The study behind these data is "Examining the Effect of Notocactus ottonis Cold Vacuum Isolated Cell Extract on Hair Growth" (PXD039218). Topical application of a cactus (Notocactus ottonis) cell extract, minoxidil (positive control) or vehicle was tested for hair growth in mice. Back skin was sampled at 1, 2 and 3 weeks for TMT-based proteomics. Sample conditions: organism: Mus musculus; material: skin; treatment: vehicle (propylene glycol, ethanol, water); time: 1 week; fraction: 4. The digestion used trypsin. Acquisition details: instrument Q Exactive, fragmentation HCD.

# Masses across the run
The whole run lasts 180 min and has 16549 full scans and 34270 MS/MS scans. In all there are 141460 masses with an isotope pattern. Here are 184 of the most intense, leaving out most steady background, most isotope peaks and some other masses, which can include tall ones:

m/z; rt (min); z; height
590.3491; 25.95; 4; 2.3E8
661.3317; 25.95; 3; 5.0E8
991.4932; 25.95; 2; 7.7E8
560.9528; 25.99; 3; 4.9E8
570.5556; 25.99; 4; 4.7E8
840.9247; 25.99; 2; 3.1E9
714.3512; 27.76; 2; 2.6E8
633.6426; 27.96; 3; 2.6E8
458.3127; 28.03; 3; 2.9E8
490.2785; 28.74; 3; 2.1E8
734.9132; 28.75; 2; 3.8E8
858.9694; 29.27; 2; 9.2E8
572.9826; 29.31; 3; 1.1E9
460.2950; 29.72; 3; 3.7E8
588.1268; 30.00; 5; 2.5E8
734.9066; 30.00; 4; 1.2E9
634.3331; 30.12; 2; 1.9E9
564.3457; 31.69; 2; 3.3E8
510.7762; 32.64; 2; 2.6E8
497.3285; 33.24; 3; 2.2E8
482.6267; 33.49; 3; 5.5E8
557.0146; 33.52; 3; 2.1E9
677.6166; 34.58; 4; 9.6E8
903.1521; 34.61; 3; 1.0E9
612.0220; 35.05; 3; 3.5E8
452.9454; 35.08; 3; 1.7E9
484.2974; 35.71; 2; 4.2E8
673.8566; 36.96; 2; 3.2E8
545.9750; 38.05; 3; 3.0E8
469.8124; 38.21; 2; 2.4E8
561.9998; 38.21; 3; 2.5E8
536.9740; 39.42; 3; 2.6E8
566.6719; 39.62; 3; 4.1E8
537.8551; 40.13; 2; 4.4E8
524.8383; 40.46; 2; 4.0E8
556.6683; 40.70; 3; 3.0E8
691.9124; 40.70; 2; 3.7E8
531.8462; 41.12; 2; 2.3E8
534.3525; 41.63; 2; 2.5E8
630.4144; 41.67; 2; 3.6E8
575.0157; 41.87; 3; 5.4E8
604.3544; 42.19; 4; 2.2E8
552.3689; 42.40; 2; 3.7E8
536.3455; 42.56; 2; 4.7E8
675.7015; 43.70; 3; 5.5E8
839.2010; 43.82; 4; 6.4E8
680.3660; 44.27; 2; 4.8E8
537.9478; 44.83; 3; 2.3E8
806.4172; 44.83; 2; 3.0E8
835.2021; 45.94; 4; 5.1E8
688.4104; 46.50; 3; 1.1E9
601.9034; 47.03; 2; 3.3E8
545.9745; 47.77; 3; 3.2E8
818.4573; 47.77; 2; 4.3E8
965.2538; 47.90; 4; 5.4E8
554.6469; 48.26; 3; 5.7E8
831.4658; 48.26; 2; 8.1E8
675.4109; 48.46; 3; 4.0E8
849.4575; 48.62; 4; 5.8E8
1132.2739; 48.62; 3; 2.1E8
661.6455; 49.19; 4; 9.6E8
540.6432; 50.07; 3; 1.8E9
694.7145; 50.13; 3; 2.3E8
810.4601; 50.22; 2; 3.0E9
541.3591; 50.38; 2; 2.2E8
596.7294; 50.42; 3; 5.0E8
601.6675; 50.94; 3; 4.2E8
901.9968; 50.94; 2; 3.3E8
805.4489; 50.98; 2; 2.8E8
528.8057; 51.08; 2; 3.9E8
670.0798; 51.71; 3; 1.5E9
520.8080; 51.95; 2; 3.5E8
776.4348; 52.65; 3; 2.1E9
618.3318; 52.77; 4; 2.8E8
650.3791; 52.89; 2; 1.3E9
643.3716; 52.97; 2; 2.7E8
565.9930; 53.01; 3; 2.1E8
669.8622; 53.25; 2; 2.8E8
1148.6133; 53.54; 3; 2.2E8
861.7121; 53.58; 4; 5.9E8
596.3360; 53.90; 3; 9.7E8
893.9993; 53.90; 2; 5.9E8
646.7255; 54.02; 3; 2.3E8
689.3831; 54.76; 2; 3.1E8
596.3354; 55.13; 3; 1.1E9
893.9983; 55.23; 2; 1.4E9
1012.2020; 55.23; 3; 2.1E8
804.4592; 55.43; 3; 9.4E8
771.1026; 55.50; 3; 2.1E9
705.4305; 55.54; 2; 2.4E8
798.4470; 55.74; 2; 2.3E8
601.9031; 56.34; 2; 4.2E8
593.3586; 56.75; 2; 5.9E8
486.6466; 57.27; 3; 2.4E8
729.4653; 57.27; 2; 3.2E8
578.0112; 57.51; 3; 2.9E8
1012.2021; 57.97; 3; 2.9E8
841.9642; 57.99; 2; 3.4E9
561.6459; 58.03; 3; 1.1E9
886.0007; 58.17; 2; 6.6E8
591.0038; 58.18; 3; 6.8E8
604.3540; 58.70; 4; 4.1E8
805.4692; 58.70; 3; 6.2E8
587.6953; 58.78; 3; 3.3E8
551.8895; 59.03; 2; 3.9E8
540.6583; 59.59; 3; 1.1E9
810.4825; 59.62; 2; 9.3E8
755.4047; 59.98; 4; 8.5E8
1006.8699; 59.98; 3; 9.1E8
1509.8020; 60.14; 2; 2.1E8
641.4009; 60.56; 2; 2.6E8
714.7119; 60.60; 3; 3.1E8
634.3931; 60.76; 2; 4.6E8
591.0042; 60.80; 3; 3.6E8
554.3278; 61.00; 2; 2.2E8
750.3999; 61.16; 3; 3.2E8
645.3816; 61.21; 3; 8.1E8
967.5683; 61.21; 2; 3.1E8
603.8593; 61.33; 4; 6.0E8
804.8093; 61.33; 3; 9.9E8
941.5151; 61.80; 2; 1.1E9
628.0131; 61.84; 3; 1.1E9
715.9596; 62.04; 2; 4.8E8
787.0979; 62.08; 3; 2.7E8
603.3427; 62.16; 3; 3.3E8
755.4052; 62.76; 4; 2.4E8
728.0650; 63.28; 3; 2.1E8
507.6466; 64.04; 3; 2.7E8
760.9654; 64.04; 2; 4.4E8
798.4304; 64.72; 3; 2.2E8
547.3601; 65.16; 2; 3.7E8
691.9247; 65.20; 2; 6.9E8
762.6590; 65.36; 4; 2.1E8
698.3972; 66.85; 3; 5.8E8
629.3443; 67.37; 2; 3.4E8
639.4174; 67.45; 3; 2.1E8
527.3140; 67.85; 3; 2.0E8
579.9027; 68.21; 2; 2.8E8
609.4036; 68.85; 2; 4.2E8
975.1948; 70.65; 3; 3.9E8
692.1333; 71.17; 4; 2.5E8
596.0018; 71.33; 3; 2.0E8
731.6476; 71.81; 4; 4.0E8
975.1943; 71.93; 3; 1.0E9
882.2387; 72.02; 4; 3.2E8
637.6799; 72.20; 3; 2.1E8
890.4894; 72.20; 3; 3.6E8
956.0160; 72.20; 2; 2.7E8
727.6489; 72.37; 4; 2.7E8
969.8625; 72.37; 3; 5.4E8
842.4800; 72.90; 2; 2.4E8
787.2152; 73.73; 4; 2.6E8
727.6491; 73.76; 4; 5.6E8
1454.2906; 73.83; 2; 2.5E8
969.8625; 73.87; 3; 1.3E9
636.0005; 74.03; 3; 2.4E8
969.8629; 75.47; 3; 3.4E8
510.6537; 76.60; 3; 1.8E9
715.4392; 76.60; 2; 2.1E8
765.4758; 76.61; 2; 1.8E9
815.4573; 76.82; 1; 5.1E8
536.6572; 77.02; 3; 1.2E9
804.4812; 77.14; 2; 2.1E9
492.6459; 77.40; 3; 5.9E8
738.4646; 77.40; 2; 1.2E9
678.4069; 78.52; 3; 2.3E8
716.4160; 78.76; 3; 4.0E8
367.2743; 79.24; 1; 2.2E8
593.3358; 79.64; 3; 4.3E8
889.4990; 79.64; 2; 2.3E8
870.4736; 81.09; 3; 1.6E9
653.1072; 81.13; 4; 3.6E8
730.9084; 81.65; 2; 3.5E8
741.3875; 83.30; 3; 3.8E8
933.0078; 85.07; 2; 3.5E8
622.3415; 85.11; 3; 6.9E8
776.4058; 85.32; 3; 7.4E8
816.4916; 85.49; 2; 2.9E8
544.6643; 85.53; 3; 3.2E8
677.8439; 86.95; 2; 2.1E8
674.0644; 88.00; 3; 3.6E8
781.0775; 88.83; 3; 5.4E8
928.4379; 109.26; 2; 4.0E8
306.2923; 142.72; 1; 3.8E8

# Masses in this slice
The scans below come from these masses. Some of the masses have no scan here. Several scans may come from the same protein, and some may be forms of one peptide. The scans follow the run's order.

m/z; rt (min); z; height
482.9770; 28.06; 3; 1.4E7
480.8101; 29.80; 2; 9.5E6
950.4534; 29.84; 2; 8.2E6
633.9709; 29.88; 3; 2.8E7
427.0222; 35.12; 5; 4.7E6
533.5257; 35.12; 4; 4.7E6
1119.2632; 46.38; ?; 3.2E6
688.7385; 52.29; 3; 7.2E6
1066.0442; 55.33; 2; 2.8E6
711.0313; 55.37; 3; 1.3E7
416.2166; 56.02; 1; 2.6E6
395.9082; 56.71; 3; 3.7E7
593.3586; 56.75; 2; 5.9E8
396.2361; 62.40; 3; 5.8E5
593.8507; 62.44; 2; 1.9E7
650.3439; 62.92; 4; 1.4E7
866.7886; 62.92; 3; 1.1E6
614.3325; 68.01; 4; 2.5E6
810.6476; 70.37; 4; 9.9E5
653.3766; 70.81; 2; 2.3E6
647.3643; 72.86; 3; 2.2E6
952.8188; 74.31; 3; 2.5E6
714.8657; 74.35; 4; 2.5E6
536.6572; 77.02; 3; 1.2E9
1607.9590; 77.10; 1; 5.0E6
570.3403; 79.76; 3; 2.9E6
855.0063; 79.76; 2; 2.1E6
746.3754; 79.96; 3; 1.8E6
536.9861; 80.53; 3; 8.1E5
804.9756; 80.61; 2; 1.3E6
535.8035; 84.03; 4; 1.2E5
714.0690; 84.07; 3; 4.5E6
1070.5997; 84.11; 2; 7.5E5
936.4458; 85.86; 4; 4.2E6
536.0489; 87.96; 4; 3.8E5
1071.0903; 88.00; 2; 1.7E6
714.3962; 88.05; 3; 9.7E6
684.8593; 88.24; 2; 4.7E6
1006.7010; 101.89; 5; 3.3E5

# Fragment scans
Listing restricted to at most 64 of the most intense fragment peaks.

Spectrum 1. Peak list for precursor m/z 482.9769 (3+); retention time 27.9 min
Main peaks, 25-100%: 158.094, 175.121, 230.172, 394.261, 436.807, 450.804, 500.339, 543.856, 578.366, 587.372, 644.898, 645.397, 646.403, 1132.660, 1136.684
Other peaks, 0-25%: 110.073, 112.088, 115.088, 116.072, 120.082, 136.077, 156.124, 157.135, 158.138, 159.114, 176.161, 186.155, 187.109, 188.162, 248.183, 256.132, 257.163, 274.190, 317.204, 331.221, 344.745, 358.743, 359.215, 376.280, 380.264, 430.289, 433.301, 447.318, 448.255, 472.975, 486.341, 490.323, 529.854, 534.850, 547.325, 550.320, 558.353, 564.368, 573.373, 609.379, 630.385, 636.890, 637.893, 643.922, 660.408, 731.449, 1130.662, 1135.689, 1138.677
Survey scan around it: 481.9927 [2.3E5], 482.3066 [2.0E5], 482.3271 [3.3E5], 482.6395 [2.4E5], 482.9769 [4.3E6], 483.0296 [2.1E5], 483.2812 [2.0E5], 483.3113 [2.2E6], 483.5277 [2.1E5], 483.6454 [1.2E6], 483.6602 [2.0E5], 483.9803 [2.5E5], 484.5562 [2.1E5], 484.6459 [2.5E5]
What each peak is:
112.088 immonium R-NH3
158.094 y1-NH3
175.121 y1
230.172 tag ion
257.163 y2-NH3
274.190 y2
331.221 a1
358.743 b2^2
359.215 b1
394.261 b3^2
448.255 y4
450.804 b4^2
500.339 b5^2
534.850 b6-H2O^2
543.856 b6^2
547.325 y5
578.366 b7-H2O^2
587.372 b7^2
660.408 y6
731.449 y7
Peptide: (tmt)-EK(tmt)ALVSSVR (99%)

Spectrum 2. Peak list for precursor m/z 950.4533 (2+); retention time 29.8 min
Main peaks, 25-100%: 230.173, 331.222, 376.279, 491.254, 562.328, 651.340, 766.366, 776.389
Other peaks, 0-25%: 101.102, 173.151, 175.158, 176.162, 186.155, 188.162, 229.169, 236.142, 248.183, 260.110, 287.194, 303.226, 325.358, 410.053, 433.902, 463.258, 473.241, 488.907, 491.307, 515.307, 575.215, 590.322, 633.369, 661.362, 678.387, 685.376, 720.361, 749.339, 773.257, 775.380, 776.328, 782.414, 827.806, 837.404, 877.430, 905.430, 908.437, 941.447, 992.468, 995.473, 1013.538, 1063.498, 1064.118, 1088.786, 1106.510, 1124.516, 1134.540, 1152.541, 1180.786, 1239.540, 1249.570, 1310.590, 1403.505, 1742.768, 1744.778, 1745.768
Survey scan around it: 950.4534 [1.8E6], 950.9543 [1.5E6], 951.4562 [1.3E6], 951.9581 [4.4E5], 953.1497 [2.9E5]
What each peak is:
230.173 tag ion
260.110 int C(cam)V
303.226 a1
331.222 b1
376.279 y1
463.258 a2
473.241 b2-H2O
491.254 b2
491.307 y2
562.328 a3
590.322 b3
633.369 a4
651.340 y3
661.362 b4
749.339 y4-NH3
766.366 y4
776.389 b5
837.404 y5
877.430 a6
905.430 b6
908.437 y6
941.447 precursor-H2O^2
992.468 b7
995.473 y7
1063.498 b8
1106.510 y8-H2O
1124.516 y8
1134.540 b9
1239.540 y9
1249.570 b10
1310.590 y10
Peptide: (tmt)-TC(cam)VADESAAN(deam)C(cam)DK(tmt) (99%)

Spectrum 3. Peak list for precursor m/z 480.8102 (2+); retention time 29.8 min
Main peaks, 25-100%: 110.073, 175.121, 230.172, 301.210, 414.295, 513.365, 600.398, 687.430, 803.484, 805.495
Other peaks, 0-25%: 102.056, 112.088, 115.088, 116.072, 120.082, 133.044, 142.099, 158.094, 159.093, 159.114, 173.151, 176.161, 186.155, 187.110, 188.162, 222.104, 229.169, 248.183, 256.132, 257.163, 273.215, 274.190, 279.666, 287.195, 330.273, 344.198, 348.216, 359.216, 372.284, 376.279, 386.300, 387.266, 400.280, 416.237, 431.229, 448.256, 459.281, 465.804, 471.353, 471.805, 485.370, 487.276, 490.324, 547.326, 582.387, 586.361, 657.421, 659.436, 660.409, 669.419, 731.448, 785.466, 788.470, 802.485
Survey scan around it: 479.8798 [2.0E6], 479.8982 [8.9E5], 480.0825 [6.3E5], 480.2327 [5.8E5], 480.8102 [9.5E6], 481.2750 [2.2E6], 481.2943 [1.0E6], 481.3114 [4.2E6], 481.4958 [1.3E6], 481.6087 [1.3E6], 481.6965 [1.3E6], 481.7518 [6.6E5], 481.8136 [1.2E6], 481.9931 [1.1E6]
Against scan 1, the neutral mass is about 486.30 Da lighter. The peaks in common include scan 1's y1, y2, y4, y5 and y6.
What each peak is:
112.088 immonium R-NH3
158.094 y1-NH3
159.114 int VS-CO
175.121 y1
187.110 int VS
230.172 tag ion
257.163 y2-NH3
273.215 a1
274.190 y2
301.210 b1
344.198 y3-NH3
386.300 a2
414.295 b2
431.229 y4-NH3
448.256 y4
471.805 precursor-H2O^2
485.370 a3
513.365 b3
547.326 y5
582.387 b4-H2O
600.398 b4
659.436 a5
660.409 y6
669.419 b5-H2O
687.430 b5
Peptide: (tmt)-ALVSSVR (99%)

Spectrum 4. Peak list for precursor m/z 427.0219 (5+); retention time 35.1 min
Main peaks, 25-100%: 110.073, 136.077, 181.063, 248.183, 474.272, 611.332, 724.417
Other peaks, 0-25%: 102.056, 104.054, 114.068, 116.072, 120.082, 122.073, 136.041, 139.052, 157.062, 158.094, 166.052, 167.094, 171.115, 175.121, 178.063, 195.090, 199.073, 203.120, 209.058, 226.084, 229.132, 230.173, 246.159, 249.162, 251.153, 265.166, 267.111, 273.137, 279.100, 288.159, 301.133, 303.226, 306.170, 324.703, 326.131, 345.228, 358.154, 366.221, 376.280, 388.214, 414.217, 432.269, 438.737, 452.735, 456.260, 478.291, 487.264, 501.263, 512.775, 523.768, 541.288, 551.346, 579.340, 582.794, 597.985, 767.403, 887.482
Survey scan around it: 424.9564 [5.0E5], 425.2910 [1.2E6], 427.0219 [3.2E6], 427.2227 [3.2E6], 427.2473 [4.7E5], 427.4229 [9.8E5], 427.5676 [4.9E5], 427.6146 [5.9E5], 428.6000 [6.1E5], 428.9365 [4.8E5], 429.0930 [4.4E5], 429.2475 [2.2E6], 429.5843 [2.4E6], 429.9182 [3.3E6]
What each peak is:
102.056 immonium E
104.054 immonium M
110.073 immonium H
120.082 immonium F
136.077 immonium Y
158.094 y1-NH3
167.094 int GH-CO
171.115 int VA
175.121 y1
195.090 int GH
229.132 y2-NH3
230.173 tag ion
246.159 y2
251.153 int LH
267.111 int HE
273.137 int HY-CO
301.133 int HY
306.170 y5^2
326.131 int MGH
345.228 y3
358.154 int GHY
414.217 int HYL
456.260 y4-H2O
474.272 y4
512.775 y8^2
541.288 y9^2
611.332 y5
724.417 y6
887.482 y7
Peptide: (tmt)-ENPTTFMGHYLHEVAR (99%)

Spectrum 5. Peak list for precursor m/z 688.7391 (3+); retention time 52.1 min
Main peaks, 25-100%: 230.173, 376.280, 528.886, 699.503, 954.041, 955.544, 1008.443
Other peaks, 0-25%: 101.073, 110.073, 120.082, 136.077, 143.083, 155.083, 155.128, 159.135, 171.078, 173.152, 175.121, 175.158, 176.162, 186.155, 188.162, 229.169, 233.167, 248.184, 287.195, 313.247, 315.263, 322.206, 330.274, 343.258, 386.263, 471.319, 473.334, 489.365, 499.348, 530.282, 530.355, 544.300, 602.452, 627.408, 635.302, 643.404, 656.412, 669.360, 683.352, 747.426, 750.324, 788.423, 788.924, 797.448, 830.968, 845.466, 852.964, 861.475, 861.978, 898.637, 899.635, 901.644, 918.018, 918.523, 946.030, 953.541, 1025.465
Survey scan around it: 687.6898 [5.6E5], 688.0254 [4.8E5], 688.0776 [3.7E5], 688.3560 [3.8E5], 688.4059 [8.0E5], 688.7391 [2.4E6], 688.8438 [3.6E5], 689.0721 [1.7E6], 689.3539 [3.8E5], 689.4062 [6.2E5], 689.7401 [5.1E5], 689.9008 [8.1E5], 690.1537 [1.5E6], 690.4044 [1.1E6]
What each peak is: nothing assigned
Peptide: no reliable match

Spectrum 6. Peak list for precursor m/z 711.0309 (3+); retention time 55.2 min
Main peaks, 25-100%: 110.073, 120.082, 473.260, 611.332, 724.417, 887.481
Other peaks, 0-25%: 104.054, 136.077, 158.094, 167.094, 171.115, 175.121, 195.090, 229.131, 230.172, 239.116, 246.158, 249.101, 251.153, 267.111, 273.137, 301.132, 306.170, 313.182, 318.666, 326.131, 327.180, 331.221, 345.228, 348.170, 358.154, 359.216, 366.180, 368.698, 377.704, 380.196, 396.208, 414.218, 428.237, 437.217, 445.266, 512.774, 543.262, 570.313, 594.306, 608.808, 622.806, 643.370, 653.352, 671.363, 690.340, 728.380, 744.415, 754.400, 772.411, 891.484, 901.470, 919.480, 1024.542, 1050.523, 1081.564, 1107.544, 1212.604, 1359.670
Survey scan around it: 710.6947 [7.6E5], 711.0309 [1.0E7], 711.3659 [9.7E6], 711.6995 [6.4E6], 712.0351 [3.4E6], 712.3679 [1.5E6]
The same neutral mass as scan 4, in a different charge state, but 20 min later. Shared peaks include scan 4's y1, y2, y3, y5, y5^2, y6, y7 and y8^2.
What each peak is:
104.054 immonium M
110.073 immonium H
120.082 immonium F
136.077 immonium Y
158.094 y1-NH3
167.094 int GH-CO
171.115 int VA
175.121 y1
195.090 int GH
229.131 y2-NH3
230.172 tag ion
239.116 int HE-CO
246.158 y2
249.101 int HE-H2O
251.153 int LH
267.111 int HE
273.137 int HY-CO
301.132 int HY
306.170 y5^2
326.131 int MGH
331.221 a1
345.228 y3
348.170 int HEV-H2O
358.154 int GHY
359.216 b1
366.180 int HEV
380.196 int LHE
414.218 int HYL
437.217 int HEVA
445.266 a2
473.260 b2
512.774 y8^2
543.262 int YLHE
570.313 b3
594.306 y5-NH3
611.332 y5
622.806 b9^2
643.370 a4
653.352 b4-H2O
671.363 b4
724.417 y6
744.415 a5
754.400 b5-H2O
772.411 b5
887.481 y7
891.484 a6
901.470 b6-H2O
919.480 b6
1024.542 y8
1050.523 b7
1081.564 y9
1107.544 b8
1212.604 y10
1359.670 y11
Peptide: (tmt)-ENPTTFMGHYLHEVAR (99%)

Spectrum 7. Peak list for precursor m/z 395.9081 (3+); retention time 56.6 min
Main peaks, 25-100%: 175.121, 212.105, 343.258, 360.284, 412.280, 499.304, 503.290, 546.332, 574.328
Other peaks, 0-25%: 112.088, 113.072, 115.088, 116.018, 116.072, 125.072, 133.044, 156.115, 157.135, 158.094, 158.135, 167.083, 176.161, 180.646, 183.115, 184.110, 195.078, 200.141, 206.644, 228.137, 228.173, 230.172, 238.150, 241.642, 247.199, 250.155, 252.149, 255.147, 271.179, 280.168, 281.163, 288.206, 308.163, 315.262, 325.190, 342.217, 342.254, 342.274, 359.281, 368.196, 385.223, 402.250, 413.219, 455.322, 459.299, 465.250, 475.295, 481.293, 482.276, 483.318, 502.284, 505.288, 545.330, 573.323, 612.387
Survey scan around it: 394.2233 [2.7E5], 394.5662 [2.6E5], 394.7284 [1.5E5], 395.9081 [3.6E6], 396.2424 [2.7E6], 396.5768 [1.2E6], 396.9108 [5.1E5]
What each peak is:
112.088 immonium R-NH3
133.044 immonium C(cam)
158.094 y1-NH3
175.121 y1
184.110 int PN-CO
200.141 int NL-CO
212.105 int PN
228.137 int NL
230.172 tag ion
241.642 y4-NH3^2
250.155 y4^2
271.179 y2-NH3
288.206 y2
315.262 a1
325.190 int IPN
342.217 y6^2
343.258 b1
385.223 y3-NH3
402.250 y3
475.295 a2
481.293 y4-H2O
482.276 y4-NH3
499.304 y4
503.290 b2
546.332 a3
574.328 b3
612.387 y5
Peptide: (tmt)-LC(cam)AIPNLR (99%)

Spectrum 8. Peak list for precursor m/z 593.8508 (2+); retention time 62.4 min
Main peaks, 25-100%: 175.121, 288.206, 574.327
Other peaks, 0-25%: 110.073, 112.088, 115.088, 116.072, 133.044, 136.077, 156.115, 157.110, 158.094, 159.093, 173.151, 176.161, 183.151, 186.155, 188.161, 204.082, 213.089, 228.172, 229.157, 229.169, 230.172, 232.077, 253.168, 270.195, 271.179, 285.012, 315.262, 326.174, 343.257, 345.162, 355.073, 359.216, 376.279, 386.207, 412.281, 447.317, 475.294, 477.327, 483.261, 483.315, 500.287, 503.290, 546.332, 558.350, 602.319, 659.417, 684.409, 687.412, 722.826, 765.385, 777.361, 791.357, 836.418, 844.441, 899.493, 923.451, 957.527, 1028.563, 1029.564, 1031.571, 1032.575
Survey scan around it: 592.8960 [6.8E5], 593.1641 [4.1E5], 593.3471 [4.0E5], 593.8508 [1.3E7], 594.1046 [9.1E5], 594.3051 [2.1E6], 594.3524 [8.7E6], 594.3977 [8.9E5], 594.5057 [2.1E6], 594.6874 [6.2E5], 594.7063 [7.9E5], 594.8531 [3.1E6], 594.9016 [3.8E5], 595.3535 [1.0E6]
Compared with scan 7, this peptide measures about 0.98 Da heavier. Shared peaks include that scan's b1, b2, b3, y1 and y2. Moved by the same mass: that scan's y4 to 500.287.
What each peak is:
112.088 immonium R-NH3
133.044 immonium C(cam)
157.110 y1-H2O
158.094 y1-NH3
175.121 y1
204.082 int C(cam)A-CO
213.089 int PN(deam)
230.172 tag ion
232.077 int C(cam)A
270.195 y2-H2O
271.179 y2-NH3
288.206 y2
315.262 a1
326.174 int IPN(deam)
343.257 b1
345.162 int C(cam)AI
386.207 y3-NH3
475.294 a2
483.261 y4-NH3
500.287 y4
503.290 b2
546.332 a3
574.327 b3
659.417 a4
684.409 y6
687.412 b4
844.441 y7
899.493 b6
Peptide: (tmt)-LC(cam)AIPN(deam)LR (99%)

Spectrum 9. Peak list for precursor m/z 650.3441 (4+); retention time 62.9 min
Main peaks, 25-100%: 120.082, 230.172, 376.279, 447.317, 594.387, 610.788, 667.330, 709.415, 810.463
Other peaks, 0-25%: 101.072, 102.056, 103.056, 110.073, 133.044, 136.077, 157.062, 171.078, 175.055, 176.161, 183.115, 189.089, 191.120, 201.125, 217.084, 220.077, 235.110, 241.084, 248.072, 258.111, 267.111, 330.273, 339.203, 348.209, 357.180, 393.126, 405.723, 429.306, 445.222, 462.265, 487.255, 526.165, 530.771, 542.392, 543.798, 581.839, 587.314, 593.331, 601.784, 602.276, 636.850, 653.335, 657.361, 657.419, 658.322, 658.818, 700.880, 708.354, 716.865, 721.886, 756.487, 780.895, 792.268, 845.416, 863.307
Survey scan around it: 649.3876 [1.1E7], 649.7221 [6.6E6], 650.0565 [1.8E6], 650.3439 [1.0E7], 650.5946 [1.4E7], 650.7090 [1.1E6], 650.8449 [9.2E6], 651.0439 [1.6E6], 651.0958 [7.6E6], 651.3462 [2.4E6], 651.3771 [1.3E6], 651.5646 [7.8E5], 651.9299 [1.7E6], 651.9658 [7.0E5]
What each peak is:
101.072 immonium Q
102.056 immonium E
110.073 immonium H
120.082 immonium F
133.044 a1
136.077 immonium Y
183.115 int VT-H2O
189.089 int TD-CO
201.125 int VT
217.084 int TD
220.077 a2
230.172 tag ion
248.072 b2
258.111 int QE
267.111 int EH
357.180 int VQE
376.279 y1
393.126 b3-H2O
429.306 y2-H2O
445.222 b9^3
447.317 y2
526.165 b4
542.392 int AK(tmt)L
594.387 y3
601.784 b8-H2O^2
602.276 b8-NH3^2
610.788 b8^2
658.322 b9-H2O^2
658.818 b9-NH3^2
667.330 b9^2
708.354 b10-NH3^2
709.415 y4
716.865 b10^2
780.895 b11^2
792.268 b6
810.463 y5
845.416 b12^2
863.307 b7
Peptide: C(cam)SYDEHAK(tmt)LVQEVTDFAK(tmt) (99%)

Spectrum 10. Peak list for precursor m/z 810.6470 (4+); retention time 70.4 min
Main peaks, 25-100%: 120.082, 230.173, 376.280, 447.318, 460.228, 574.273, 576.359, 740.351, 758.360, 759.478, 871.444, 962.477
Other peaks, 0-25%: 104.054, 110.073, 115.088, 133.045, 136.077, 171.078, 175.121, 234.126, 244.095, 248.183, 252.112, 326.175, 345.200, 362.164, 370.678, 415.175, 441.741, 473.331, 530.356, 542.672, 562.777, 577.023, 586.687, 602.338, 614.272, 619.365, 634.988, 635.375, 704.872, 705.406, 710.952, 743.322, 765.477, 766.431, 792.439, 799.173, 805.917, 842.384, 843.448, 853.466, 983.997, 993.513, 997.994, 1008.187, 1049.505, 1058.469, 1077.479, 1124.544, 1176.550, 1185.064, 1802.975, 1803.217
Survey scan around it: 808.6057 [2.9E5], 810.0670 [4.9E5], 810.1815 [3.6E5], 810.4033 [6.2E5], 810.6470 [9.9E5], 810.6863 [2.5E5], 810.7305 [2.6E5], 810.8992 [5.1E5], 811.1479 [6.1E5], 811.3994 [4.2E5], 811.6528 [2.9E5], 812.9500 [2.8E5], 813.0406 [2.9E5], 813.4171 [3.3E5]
What each peak is:
104.054 immonium M
120.082 immonium F
133.045 immonium C(cam)
230.173 tag ion
244.095 y2-H2O
345.200 b1
460.228 b2
574.273 b3
602.338 y3-NH3
619.365 y3
740.351 b5-H2O
758.360 b5
766.431 y4
843.448 a6
853.466 y5
871.444 b6
962.477 b15^2
997.994 b16^2
1176.550 y18-NH3^2
1185.064 y18^2
Peptide: (tmt)-DDNPSLPPFERPEAEAMC(cam)TSFK(tmt)EN (90%)

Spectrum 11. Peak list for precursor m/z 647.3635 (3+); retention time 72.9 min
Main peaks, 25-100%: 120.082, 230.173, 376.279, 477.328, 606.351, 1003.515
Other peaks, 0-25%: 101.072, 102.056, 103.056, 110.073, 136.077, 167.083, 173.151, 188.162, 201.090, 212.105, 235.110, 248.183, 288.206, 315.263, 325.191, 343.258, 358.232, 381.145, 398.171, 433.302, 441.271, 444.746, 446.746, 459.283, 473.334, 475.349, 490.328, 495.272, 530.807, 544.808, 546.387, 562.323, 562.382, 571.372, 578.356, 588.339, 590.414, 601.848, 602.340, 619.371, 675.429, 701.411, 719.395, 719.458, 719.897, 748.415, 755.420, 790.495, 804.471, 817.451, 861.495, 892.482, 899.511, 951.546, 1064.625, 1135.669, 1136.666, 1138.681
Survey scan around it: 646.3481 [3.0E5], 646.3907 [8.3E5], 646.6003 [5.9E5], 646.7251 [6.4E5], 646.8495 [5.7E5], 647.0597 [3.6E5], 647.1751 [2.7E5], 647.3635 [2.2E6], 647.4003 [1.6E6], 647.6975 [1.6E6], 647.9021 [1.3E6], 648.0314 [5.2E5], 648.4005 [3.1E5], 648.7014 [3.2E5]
What each peak is:
101.072 immonium Q
102.056 immonium E
120.082 immonium F
201.090 int AE
212.105 int PN
230.173 tag ion
358.232 b1
376.279 y1
398.171 int PNAD
441.271 b2-H2O
459.283 b2
477.328 y2
562.323 y8^2
578.356 a3
588.339 b3-H2O
590.414 y3
606.351 b3
719.458 y4
790.495 y5
817.451 b5
1003.515 b7
Peptide: (tmt)-QTFPNADFAEITK(tmt) (99%)

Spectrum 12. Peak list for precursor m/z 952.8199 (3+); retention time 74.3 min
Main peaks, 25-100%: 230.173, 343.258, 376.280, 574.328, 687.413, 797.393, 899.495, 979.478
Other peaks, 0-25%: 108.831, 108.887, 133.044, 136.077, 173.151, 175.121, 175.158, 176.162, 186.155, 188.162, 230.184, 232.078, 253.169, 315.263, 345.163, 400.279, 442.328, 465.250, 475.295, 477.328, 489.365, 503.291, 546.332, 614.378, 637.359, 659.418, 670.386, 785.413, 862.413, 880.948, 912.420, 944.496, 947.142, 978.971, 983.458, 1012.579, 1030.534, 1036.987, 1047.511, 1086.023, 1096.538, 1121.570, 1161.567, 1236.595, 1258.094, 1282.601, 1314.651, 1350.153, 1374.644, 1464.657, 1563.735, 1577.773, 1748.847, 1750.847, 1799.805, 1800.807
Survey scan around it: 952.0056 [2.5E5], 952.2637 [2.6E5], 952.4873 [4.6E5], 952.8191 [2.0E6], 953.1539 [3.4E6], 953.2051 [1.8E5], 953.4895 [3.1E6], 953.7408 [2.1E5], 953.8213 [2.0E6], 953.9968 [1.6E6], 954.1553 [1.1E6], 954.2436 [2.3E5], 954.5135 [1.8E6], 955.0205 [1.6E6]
Against scan 8, the neutral mass is about 1669.75 Da heavier. Shared peaks include that scan's b1, b2, b3, b4 and b6.
What each peak is:
133.044 immonium C(cam)
136.077 immonium Y
230.173 tag ion
232.078 int C(cam)A
315.263 a1
343.258 b1
345.163 int C(cam)AI
376.280 y1
475.295 a2
477.328 y2
503.291 b2
546.332 a3
574.328 b3
637.359 y3
659.418 a4
687.413 b4
797.393 y4
880.948 b13^2
899.495 b6
912.420 y5
947.142 precursor-NH3^3
979.478 y14^2
983.458 y6
1012.579 b7
1030.534 b16^2
1036.987 y15^2
1096.538 y7
1282.601 y9
Peptide: (tmt)-LC(cam)AIPN(deam)LRENYGELADC(cam)C(cam)TK(tmt) (99%)

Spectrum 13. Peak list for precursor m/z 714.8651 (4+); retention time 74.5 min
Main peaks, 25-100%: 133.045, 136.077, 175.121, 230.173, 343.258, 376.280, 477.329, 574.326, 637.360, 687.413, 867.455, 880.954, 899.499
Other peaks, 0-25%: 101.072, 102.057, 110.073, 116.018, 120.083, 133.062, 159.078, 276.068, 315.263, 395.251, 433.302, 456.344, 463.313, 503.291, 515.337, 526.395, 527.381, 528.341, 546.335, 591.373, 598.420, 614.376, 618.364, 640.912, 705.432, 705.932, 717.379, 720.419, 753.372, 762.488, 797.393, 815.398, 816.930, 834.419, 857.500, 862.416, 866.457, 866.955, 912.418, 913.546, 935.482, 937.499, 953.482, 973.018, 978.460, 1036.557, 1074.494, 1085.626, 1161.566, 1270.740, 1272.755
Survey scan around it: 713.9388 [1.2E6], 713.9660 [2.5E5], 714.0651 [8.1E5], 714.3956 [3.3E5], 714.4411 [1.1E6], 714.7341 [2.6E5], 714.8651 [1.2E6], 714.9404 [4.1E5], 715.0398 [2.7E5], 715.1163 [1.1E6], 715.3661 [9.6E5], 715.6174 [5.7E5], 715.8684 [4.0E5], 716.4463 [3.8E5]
Same neutral mass as scan 12, in a different charge state and at about the same time. Recurring here: that scan's b4, b6, b13^2, y1, y2, y3, y4 and y5.
What each peak is:
102.057 immonium E
133.045 immonium C(cam)
136.077 immonium Y
230.173 tag ion
276.068 int DC(cam)
315.263 a1
343.258 b1
376.280 y1
477.329 y2
503.291 b2
546.335 a3
574.326 b3
637.360 y3
687.413 b4
797.393 y4
880.954 b13^2
899.499 b6
912.418 y5
937.499 b14^2
973.018 b15^2
Peptide: (tmt)-LC(cam)AIPN(deam)LRENYGELADC(cam)C(cam)TK(tmt) (90%)

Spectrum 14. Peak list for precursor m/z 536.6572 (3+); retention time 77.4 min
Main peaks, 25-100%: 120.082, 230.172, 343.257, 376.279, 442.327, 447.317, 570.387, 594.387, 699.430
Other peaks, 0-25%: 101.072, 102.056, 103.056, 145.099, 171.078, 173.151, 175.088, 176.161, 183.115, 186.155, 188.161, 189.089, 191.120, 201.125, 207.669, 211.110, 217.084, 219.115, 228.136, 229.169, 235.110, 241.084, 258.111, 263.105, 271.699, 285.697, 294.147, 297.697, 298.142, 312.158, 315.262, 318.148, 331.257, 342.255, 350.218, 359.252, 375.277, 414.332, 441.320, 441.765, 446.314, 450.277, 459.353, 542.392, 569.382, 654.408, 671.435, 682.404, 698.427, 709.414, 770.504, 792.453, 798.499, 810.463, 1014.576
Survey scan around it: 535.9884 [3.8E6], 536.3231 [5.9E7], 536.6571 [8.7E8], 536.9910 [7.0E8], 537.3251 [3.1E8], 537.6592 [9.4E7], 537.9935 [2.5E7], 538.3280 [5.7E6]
Against scan 9, the neutral mass is about 990.40 Da lighter. The peaks in common include scan 9's y1, y2, y3, y4 and y5.
What each peak is:
101.072 immonium Q
102.056 immonium E
120.082 immonium F
183.115 int VT-H2O
189.089 int TD-CO
191.120 int FA-CO
201.125 int VT
217.084 int TD
219.115 int FA
228.136 int VQ
230.172 tag ion
235.110 int DF-CO
258.111 int QE
263.105 int DF
297.697 y3^2
315.262 a1
343.257 b1
359.252 y1-NH3
376.279 y1
414.332 a2
442.327 b2
447.317 y2
542.392 a3
570.387 b3
594.387 y3
671.435 a4
682.404 b4-NH3
699.430 b4
709.414 y4
770.504 a5
792.453 y5-H2O
798.499 b5
810.463 y5
1014.576 b7
Peptide: (tmt)-LVQEVTDFAK(tmt) (99%)

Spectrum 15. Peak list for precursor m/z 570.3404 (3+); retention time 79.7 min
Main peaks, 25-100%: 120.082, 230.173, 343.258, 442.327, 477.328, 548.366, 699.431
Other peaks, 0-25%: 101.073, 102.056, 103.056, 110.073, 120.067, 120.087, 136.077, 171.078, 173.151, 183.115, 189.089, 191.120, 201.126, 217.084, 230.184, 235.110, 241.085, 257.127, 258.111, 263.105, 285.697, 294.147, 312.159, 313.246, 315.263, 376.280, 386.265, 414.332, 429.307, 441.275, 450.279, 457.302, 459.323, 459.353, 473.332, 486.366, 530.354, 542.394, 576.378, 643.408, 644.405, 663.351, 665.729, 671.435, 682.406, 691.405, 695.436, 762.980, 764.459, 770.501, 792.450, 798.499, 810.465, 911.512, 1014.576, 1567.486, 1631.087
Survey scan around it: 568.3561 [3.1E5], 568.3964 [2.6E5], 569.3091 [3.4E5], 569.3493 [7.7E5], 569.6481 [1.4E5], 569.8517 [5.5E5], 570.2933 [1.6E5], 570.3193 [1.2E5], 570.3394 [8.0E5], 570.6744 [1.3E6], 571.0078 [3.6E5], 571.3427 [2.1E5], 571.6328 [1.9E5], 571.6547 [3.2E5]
Against scan 14, the neutral mass is about 101.05 Da heavier. Shared peaks include scan 14's b1, b2, b4, b5 and b7. Moved by the same mass: that scan's y1 to 477.328 (y2 here), y2 to 548.366 (y3 here), y3 to 695.436 (y4 here), y4 to 810.465 (y5 here), y5 to 911.512 (y6 here).
What each peak is:
101.073 immonium Q
102.056 y1-H2O
120.067 y1
120.082 immonium F
183.115 int VT-H2O
189.089 int TD-CO
201.126 int VT
217.084 int TD
230.173 tag ion
235.110 int DF-CO
258.111 int QE
263.105 int DF
315.263 a1
343.258 b1
414.332 a2
429.307 int AK(tmt)
442.327 b2
477.328 y2
530.354 y3-H2O
542.394 a3
548.366 y3
576.378 int FAK(tmt)
671.435 a4
682.406 b4-NH3
691.405 int DFAK(tmt)
695.436 y4
699.431 b4
770.501 a5
792.450 y5-H2O
798.499 b5
810.465 y5
911.512 y6
1014.576 b7
Peptide: (tmt)-LVQEVTDFAK(tmt)T (99%)

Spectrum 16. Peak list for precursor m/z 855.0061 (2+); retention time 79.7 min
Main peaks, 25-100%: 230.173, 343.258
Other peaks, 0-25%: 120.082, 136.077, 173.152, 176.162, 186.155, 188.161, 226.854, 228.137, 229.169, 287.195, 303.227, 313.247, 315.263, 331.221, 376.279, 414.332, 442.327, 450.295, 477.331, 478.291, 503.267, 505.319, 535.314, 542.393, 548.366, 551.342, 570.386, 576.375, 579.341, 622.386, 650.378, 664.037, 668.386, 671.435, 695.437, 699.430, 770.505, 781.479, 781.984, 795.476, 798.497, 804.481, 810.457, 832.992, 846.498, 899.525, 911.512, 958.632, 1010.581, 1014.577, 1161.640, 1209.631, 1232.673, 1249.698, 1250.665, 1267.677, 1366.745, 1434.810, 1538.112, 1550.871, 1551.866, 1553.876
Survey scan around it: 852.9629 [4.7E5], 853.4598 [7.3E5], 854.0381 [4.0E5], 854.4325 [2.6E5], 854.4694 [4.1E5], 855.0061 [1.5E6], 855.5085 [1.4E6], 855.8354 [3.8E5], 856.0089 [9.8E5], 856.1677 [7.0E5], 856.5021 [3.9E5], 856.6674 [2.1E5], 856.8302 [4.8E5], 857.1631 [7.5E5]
Same neutral mass as scan 15, in a different charge state and at about the same time. Recurring here: scan 15's b4, b5, b7, y2, y3, y4, y5 and y6.
What each peak is:
120.082 immonium F
228.137 int VQ
230.173 tag ion
315.263 a1
343.258 b1
414.332 a2
442.327 b2
477.331 y2
542.393 a3
548.366 y3
570.386 b3
576.375 int FAK(tmt)
671.435 a4
695.437 y4
699.430 b4
770.505 a5
781.479 b5-NH3
795.476 b10^2
798.497 b5
810.457 y5
846.498 precursor-NH3^2
911.512 y6
1010.581 y7
1014.577 b7
1161.640 b8
1232.673 b9
1250.665 y9-NH3
1267.677 y9
1366.745 y10
Peptide: (tmt)-LVQEVTDFAK(tmt)T (99%)

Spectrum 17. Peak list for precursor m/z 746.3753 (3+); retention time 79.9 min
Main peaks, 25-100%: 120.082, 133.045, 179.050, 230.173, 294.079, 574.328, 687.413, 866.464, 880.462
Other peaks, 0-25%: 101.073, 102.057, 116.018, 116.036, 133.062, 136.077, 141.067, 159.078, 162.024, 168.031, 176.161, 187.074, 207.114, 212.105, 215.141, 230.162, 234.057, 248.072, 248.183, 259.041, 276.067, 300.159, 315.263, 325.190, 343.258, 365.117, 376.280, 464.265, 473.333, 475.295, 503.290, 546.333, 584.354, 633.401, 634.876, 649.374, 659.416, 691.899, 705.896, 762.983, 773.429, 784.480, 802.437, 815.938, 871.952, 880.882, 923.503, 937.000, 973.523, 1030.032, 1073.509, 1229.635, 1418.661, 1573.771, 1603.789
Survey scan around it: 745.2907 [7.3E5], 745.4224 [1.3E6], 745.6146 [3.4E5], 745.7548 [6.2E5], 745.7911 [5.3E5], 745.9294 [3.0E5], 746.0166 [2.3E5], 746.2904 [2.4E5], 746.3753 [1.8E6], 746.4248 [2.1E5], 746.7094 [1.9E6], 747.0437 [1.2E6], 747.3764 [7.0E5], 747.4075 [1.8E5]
Compared with scan 7, the neutral mass is about 1051.40 Da heavier. Recurring here: scan 7's b1, b2 and b3.
What each peak is:
102.057 immonium E
133.045 immonium C(cam)
136.077 immonium Y
159.078 int GE-CO
179.050 y1
187.074 int GE
212.105 int PN
230.173 tag ion
276.067 y2-H2O
294.079 y2
300.159 int GEL
315.263 a1
325.190 int IPN
343.258 b1
365.117 y3
475.295 a2
503.290 b2
546.333 a3
574.328 b3
584.354 b8^2
659.416 a4
687.413 b4
705.896 b10^2
815.938 b12^2
871.952 b13-NH3^2
880.462 b13^2
937.000 b14^2
1030.032 b16^2
Peptide: (tmt)-LC(cam)AIPNLRENYGELADC(cam) (99%)

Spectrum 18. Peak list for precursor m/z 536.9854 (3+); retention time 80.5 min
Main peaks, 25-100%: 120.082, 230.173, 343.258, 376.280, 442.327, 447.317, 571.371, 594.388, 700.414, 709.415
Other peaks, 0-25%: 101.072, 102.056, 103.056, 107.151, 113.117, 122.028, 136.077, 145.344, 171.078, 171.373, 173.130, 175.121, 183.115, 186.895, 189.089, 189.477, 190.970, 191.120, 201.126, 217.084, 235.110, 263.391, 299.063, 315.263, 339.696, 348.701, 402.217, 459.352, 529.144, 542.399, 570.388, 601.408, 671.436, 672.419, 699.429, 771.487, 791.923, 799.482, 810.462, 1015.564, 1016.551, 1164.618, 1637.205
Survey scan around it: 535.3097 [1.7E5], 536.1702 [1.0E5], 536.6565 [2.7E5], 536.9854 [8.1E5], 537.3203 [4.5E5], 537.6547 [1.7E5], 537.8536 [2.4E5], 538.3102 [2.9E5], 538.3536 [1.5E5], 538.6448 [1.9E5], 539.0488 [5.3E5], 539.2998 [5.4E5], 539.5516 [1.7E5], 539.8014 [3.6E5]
Compared with scan 14, the neutral mass is about 0.98 Da heavier. Shared peaks include that scan's b1, b2, y1, y2, y3, y4 and y5. Shifted by that mass: scan 14's b3 to 571.371, b4 to 700.414, b5 to 799.482, b7 to 1015.564.
What each peak is:
102.056 immonium E
120.082 immonium F
173.130 int VT-CO
183.115 int VT-H2O
189.089 int TD-CO
201.126 int VT
217.084 int TD
230.173 tag ion
315.263 a1
343.258 b1
376.280 y1
442.327 b2
447.317 y2
571.371 b3
594.388 y3
672.419 a4
700.414 b4
709.415 y4
771.487 a5
799.482 b5
810.462 y5
1015.564 b7
Peptide: (tmt)-LVQ(deam)EVTDFAK(tmt) (98%)

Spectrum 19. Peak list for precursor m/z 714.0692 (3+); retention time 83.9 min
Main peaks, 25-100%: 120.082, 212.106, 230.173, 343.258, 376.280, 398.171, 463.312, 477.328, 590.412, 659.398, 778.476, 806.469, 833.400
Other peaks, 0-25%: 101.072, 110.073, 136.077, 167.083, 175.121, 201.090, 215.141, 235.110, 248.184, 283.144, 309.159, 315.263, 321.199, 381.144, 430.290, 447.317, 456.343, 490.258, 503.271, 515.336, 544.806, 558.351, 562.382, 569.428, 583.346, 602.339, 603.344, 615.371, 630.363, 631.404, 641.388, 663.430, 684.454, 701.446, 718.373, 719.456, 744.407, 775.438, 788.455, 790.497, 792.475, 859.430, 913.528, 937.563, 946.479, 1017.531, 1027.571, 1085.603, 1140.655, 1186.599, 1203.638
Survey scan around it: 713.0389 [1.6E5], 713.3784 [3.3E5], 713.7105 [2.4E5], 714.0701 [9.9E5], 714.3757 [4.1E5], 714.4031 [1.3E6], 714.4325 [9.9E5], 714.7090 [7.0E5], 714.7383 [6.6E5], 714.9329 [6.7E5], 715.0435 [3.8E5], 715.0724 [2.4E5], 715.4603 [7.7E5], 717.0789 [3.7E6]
Compared with scan 11, this peptide measures about 200.12 Da heavier. Shared peaks include scan 11's y1, y2, y3, y4 and y5. Shifted by that mass: that scan's b1 to 558.351 (b3 here), b2 to 659.398 (b4 here), b3 to 806.469 (b5 here), b7 to 1203.638 (b9 here).
What each peak is:
101.072 immonium Q
120.082 immonium F
201.090 int AE
212.106 int PN
215.141 int IT
230.173 tag ion
283.144 int PNA
315.263 a1
343.258 b1
376.280 y1
398.171 int PNAD
430.290 b2
477.328 y2
558.351 b3
590.412 y3
631.404 a4
641.388 b4-H2O
659.398 b4
701.446 y4-H2O
719.456 y4
778.476 a5
788.455 b5-H2O
790.497 y5
806.469 b5
937.563 y6
1186.599 b9-NH3
1203.638 b9
Peptide: (tmt)-LSQTFPNADFAEITK(tmt) (99%)

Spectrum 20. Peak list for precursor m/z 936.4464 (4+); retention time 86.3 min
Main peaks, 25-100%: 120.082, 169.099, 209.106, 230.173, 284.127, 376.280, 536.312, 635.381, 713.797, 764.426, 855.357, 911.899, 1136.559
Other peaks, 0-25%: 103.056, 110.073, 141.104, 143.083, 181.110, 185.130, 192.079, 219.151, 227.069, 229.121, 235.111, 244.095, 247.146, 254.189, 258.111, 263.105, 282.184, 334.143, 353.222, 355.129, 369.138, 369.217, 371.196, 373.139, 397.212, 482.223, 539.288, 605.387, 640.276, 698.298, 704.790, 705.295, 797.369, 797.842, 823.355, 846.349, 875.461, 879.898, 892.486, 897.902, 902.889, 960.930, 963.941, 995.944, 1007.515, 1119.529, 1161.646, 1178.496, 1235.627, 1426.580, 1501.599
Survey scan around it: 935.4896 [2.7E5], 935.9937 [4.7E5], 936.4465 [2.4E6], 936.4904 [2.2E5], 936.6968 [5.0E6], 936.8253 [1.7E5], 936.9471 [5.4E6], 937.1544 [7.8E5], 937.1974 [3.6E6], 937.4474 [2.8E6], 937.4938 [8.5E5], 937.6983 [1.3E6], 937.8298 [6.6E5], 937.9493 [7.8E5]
What each peak is:
110.073 immonium H
120.082 immonium F
141.104 int PA-CO
143.083 int AA
169.099 int PA
181.110 a2
185.130 int AI
209.106 b2
219.151 int FV-CO
229.121 int EV
230.173 tag ion
235.111 int DF-CO
244.095 int DQ
247.146 int FV
258.111 int QE
263.105 int DF
282.184 int LPA
284.127 int PAD
334.143 int ADF
353.222 int PAIA
355.129 int EDQ-H2O
369.138 b3
371.196 int IAAD
373.139 int EDQ
376.280 y1
397.212 int PADL
482.223 b4
536.312 y2
539.288 int PAIAAD
635.381 y3
640.276 b11^2
698.298 b6
704.790 b12-H2O^2
705.295 b12-H2O^2 isotope
713.797 b12^2
764.426 y4
797.369 b7
797.842 b14^2
846.349 b15-H2O^2
855.357 b15^2
875.461 y5-NH3
892.486 y5
902.889 b16-H2O^2
911.899 b16^2
995.944 b18^2
1007.515 y6
1119.529 y7-NH3
1136.559 y7
1178.496 b10
1235.627 y8
1426.580 b12
Peptide: AHC(cam)LSEVEHDTM(ox)PADLPAIAADFVEDQEVC(cam)K(tmt) (99%)

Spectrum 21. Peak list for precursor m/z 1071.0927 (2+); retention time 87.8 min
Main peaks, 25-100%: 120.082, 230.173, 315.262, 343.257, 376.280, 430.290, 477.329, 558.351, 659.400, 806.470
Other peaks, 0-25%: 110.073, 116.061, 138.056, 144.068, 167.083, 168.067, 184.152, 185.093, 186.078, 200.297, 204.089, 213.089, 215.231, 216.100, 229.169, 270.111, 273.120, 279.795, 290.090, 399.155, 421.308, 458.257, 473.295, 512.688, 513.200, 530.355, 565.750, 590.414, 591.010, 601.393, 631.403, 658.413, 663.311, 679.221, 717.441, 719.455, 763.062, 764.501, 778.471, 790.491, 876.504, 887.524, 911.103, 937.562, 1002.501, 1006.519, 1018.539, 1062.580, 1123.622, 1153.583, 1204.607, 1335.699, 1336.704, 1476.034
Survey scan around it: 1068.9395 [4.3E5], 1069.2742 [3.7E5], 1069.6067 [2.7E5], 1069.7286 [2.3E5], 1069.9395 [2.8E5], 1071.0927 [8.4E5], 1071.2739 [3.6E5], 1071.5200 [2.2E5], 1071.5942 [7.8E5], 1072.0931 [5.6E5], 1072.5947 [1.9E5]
Compared with scan 19, the neutral mass is about 0.99 Da heavier. Recurring here: that scan's b4, b5, y1, y2, y3, y4, y5 and y6. Moved by the same mass: that scan's b9 to 1204.607.
What each peak is:
120.082 immonium F
185.093 int PN(deam)-CO
213.089 int PN(deam)
216.100 int SQ
230.173 tag ion
315.262 a1
343.257 b1
376.280 y1
399.155 int PN(deam)AD
430.290 b2
477.329 y2
530.355 a3
558.351 b3
590.414 y3
631.403 a4
659.400 b4
719.455 y4
778.471 a5
790.491 y5
806.470 b5
937.562 y6
1018.539 b7
1062.580 precursor-NH3^2
1123.622 y8
1204.607 b9
1335.699 y10
1336.704 y10 isotope
Peptide: (tmt)-LSQTFPN(deam)ADFAEITK(tmt) (99%)

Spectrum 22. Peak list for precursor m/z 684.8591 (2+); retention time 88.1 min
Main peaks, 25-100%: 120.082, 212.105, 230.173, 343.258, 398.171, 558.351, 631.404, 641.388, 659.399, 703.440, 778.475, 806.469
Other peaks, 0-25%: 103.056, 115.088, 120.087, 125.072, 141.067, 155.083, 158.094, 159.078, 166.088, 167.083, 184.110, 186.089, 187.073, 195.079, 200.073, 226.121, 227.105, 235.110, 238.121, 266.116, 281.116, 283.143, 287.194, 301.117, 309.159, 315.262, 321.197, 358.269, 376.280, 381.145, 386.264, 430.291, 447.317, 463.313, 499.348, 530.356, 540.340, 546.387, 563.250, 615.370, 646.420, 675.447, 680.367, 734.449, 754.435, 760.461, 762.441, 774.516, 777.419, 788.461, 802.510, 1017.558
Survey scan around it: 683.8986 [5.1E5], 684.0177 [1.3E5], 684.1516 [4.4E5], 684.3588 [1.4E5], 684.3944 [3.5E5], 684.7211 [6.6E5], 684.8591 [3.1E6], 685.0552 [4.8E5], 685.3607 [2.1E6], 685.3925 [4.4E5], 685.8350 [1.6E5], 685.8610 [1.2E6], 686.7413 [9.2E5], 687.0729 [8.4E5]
Relative to scan 19, this peptide measures about 771.48 Da lighter. Recurring here: scan 19's b1, b2, b3, b4 and b5.
What each peak is:
120.082 immonium F
158.094 int NA-CO
159.078 int AD-CO
166.088 y1
184.110 int PN-CO
186.089 int NA
187.073 int AD
212.105 int PN
230.173 tag ion
281.116 y2
283.143 int PNA
301.117 int NAD
315.262 a1
343.258 b1
398.171 int PNAD
430.291 b2
530.356 a3
540.340 b3-H2O
558.351 b3
563.250 y5
631.404 a4
641.388 b4-H2O
659.399 b4
778.475 a5
788.461 b5-H2O
806.469 b5
1017.558 b7
Peptide: (tmt)-LSQTFPNADF (99%)

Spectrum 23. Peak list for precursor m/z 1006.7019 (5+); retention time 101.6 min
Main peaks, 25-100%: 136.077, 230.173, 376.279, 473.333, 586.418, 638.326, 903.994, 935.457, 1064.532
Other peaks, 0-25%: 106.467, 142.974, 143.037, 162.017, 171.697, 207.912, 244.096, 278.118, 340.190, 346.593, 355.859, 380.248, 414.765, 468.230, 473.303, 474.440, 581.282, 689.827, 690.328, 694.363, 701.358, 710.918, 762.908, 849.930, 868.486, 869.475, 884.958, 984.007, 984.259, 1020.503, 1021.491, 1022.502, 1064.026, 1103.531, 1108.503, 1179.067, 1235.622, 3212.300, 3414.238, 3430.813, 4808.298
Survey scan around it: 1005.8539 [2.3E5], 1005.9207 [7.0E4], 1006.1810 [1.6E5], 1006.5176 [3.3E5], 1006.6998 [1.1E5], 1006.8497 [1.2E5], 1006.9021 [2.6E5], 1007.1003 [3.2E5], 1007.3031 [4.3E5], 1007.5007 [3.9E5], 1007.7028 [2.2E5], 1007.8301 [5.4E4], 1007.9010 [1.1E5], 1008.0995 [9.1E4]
What each peak is:
136.077 immonium Y
230.173 tag ion
244.096 int NE
278.118 int YN
340.190 int PEL
376.279 y1
468.230 b7^2
473.333 y2
581.282 b9^2
694.363 b11^2
701.358 b5
710.918 y8^2
868.486 y11^2
903.994 y12^2
935.457 b7
984.007 y13^2
1021.491 b16^2
1064.026 y14^2
1064.532 y14^2 isotope
Peptide: RHPYFYAPELLYYAEQYNEILTQC(cam)C(cam)AEADK(tmt)ESC(cam)LTPK(tmt) (90%)

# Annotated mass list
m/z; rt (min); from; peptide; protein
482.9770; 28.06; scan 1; (tmt)-EK(tmt)ALVSSVR; Alb
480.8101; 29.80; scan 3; (tmt)-ALVSSVR; Alb
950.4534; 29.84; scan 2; (tmt)-TC(cam)VADESAAN(deam)C(cam)DK(tmt); Alb
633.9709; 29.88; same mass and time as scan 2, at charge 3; (tmt)-TC(cam)VADESAAN(deam)C(cam)DK(tmt); Alb
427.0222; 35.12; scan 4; (tmt)-ENPTTFMGHYLHEVAR; Alb
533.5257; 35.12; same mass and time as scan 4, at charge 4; (tmt)-ENPTTFMGHYLHEVAR; Alb
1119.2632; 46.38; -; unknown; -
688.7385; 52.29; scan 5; unknown; -
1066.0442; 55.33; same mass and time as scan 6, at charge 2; (tmt)-ENPTTFMGHYLHEVAR; Alb
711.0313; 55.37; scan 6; (tmt)-ENPTTFMGHYLHEVAR; Alb
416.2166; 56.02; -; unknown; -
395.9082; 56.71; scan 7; (tmt)-LC(cam)AIPNLR; Alb
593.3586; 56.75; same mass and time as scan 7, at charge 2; (tmt)-LC(cam)AIPNLR; Alb
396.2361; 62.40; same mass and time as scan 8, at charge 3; (tmt)-LC(cam)AIPN(deam)LR; Alb
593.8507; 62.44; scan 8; (tmt)-LC(cam)AIPN(deam)LR; Alb
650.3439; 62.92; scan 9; C(cam)SYDEHAK(tmt)LVQEVTDFAK(tmt); Alb
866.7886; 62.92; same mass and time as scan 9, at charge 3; C(cam)SYDEHAK(tmt)LVQEVTDFAK(tmt); Alb
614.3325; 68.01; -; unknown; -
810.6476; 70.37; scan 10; (tmt)-DDNPSLPPFERPEAEAMC(cam)TSFK(tmt)EN; Alb
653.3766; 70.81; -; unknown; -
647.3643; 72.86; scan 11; (tmt)-QTFPNADFAEITK(tmt); Alb
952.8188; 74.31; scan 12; (tmt)-LC(cam)AIPN(deam)LRENYGELADC(cam)C(cam)TK(tmt); Alb
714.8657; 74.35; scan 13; (tmt)-LC(cam)AIPN(deam)LRENYGELADC(cam)C(cam)TK(tmt); Alb
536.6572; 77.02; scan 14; (tmt)-LVQEVTDFAK(tmt); Alb
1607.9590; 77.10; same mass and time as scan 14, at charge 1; (tmt)-LVQEVTDFAK(tmt); Alb
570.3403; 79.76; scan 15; (tmt)-LVQEVTDFAK(tmt)T; Alb
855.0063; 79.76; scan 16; (tmt)-LVQEVTDFAK(tmt)T; Alb
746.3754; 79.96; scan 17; (tmt)-LC(cam)AIPNLRENYGELADC(cam); Alb
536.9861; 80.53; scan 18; (tmt)-LVQ(deam)EVTDFAK(tmt); Alb
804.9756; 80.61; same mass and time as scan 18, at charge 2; (tmt)-LVQ(deam)EVTDFAK(tmt); Alb
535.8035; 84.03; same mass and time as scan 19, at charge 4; (tmt)-LSQTFPNADFAEITK(tmt); Alb
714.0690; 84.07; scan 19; (tmt)-LSQTFPNADFAEITK(tmt); Alb
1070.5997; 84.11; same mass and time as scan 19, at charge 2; (tmt)-LSQTFPNADFAEITK(tmt); Alb
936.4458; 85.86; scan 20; AHC(cam)LSEVEHDTM(ox)PADLPAIAADFVEDQEVC(cam)K(tmt); Alb
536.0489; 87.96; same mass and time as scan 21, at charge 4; (tmt)-LSQTFPN(deam)ADFAEITK(tmt); Alb
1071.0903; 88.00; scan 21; (tmt)-LSQTFPN(deam)ADFAEITK(tmt); Alb
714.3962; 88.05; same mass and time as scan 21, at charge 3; (tmt)-LSQTFPN(deam)ADFAEITK(tmt); Alb
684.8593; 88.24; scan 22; (tmt)-LSQTFPNADF; Alb
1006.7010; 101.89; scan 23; RHPYFYAPELLYYAEQYNEILTQC(cam)C(cam)AEADK(tmt)ESC(cam)LTPK(tmt); Alb

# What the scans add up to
- Scans 1, 2, 3, 4, 6, 7, 8, 9, 10, 11, 12, 13, 14, 15, 16, 17, 18, 19, 20, 21, 22 and 23: 16 peptides of Albumin (Alb, P07724, Mus musculus). These scans cover residues 58-88, 98-117, 131-205, 211-219, 243-257 and 311-341 of its 608 residues.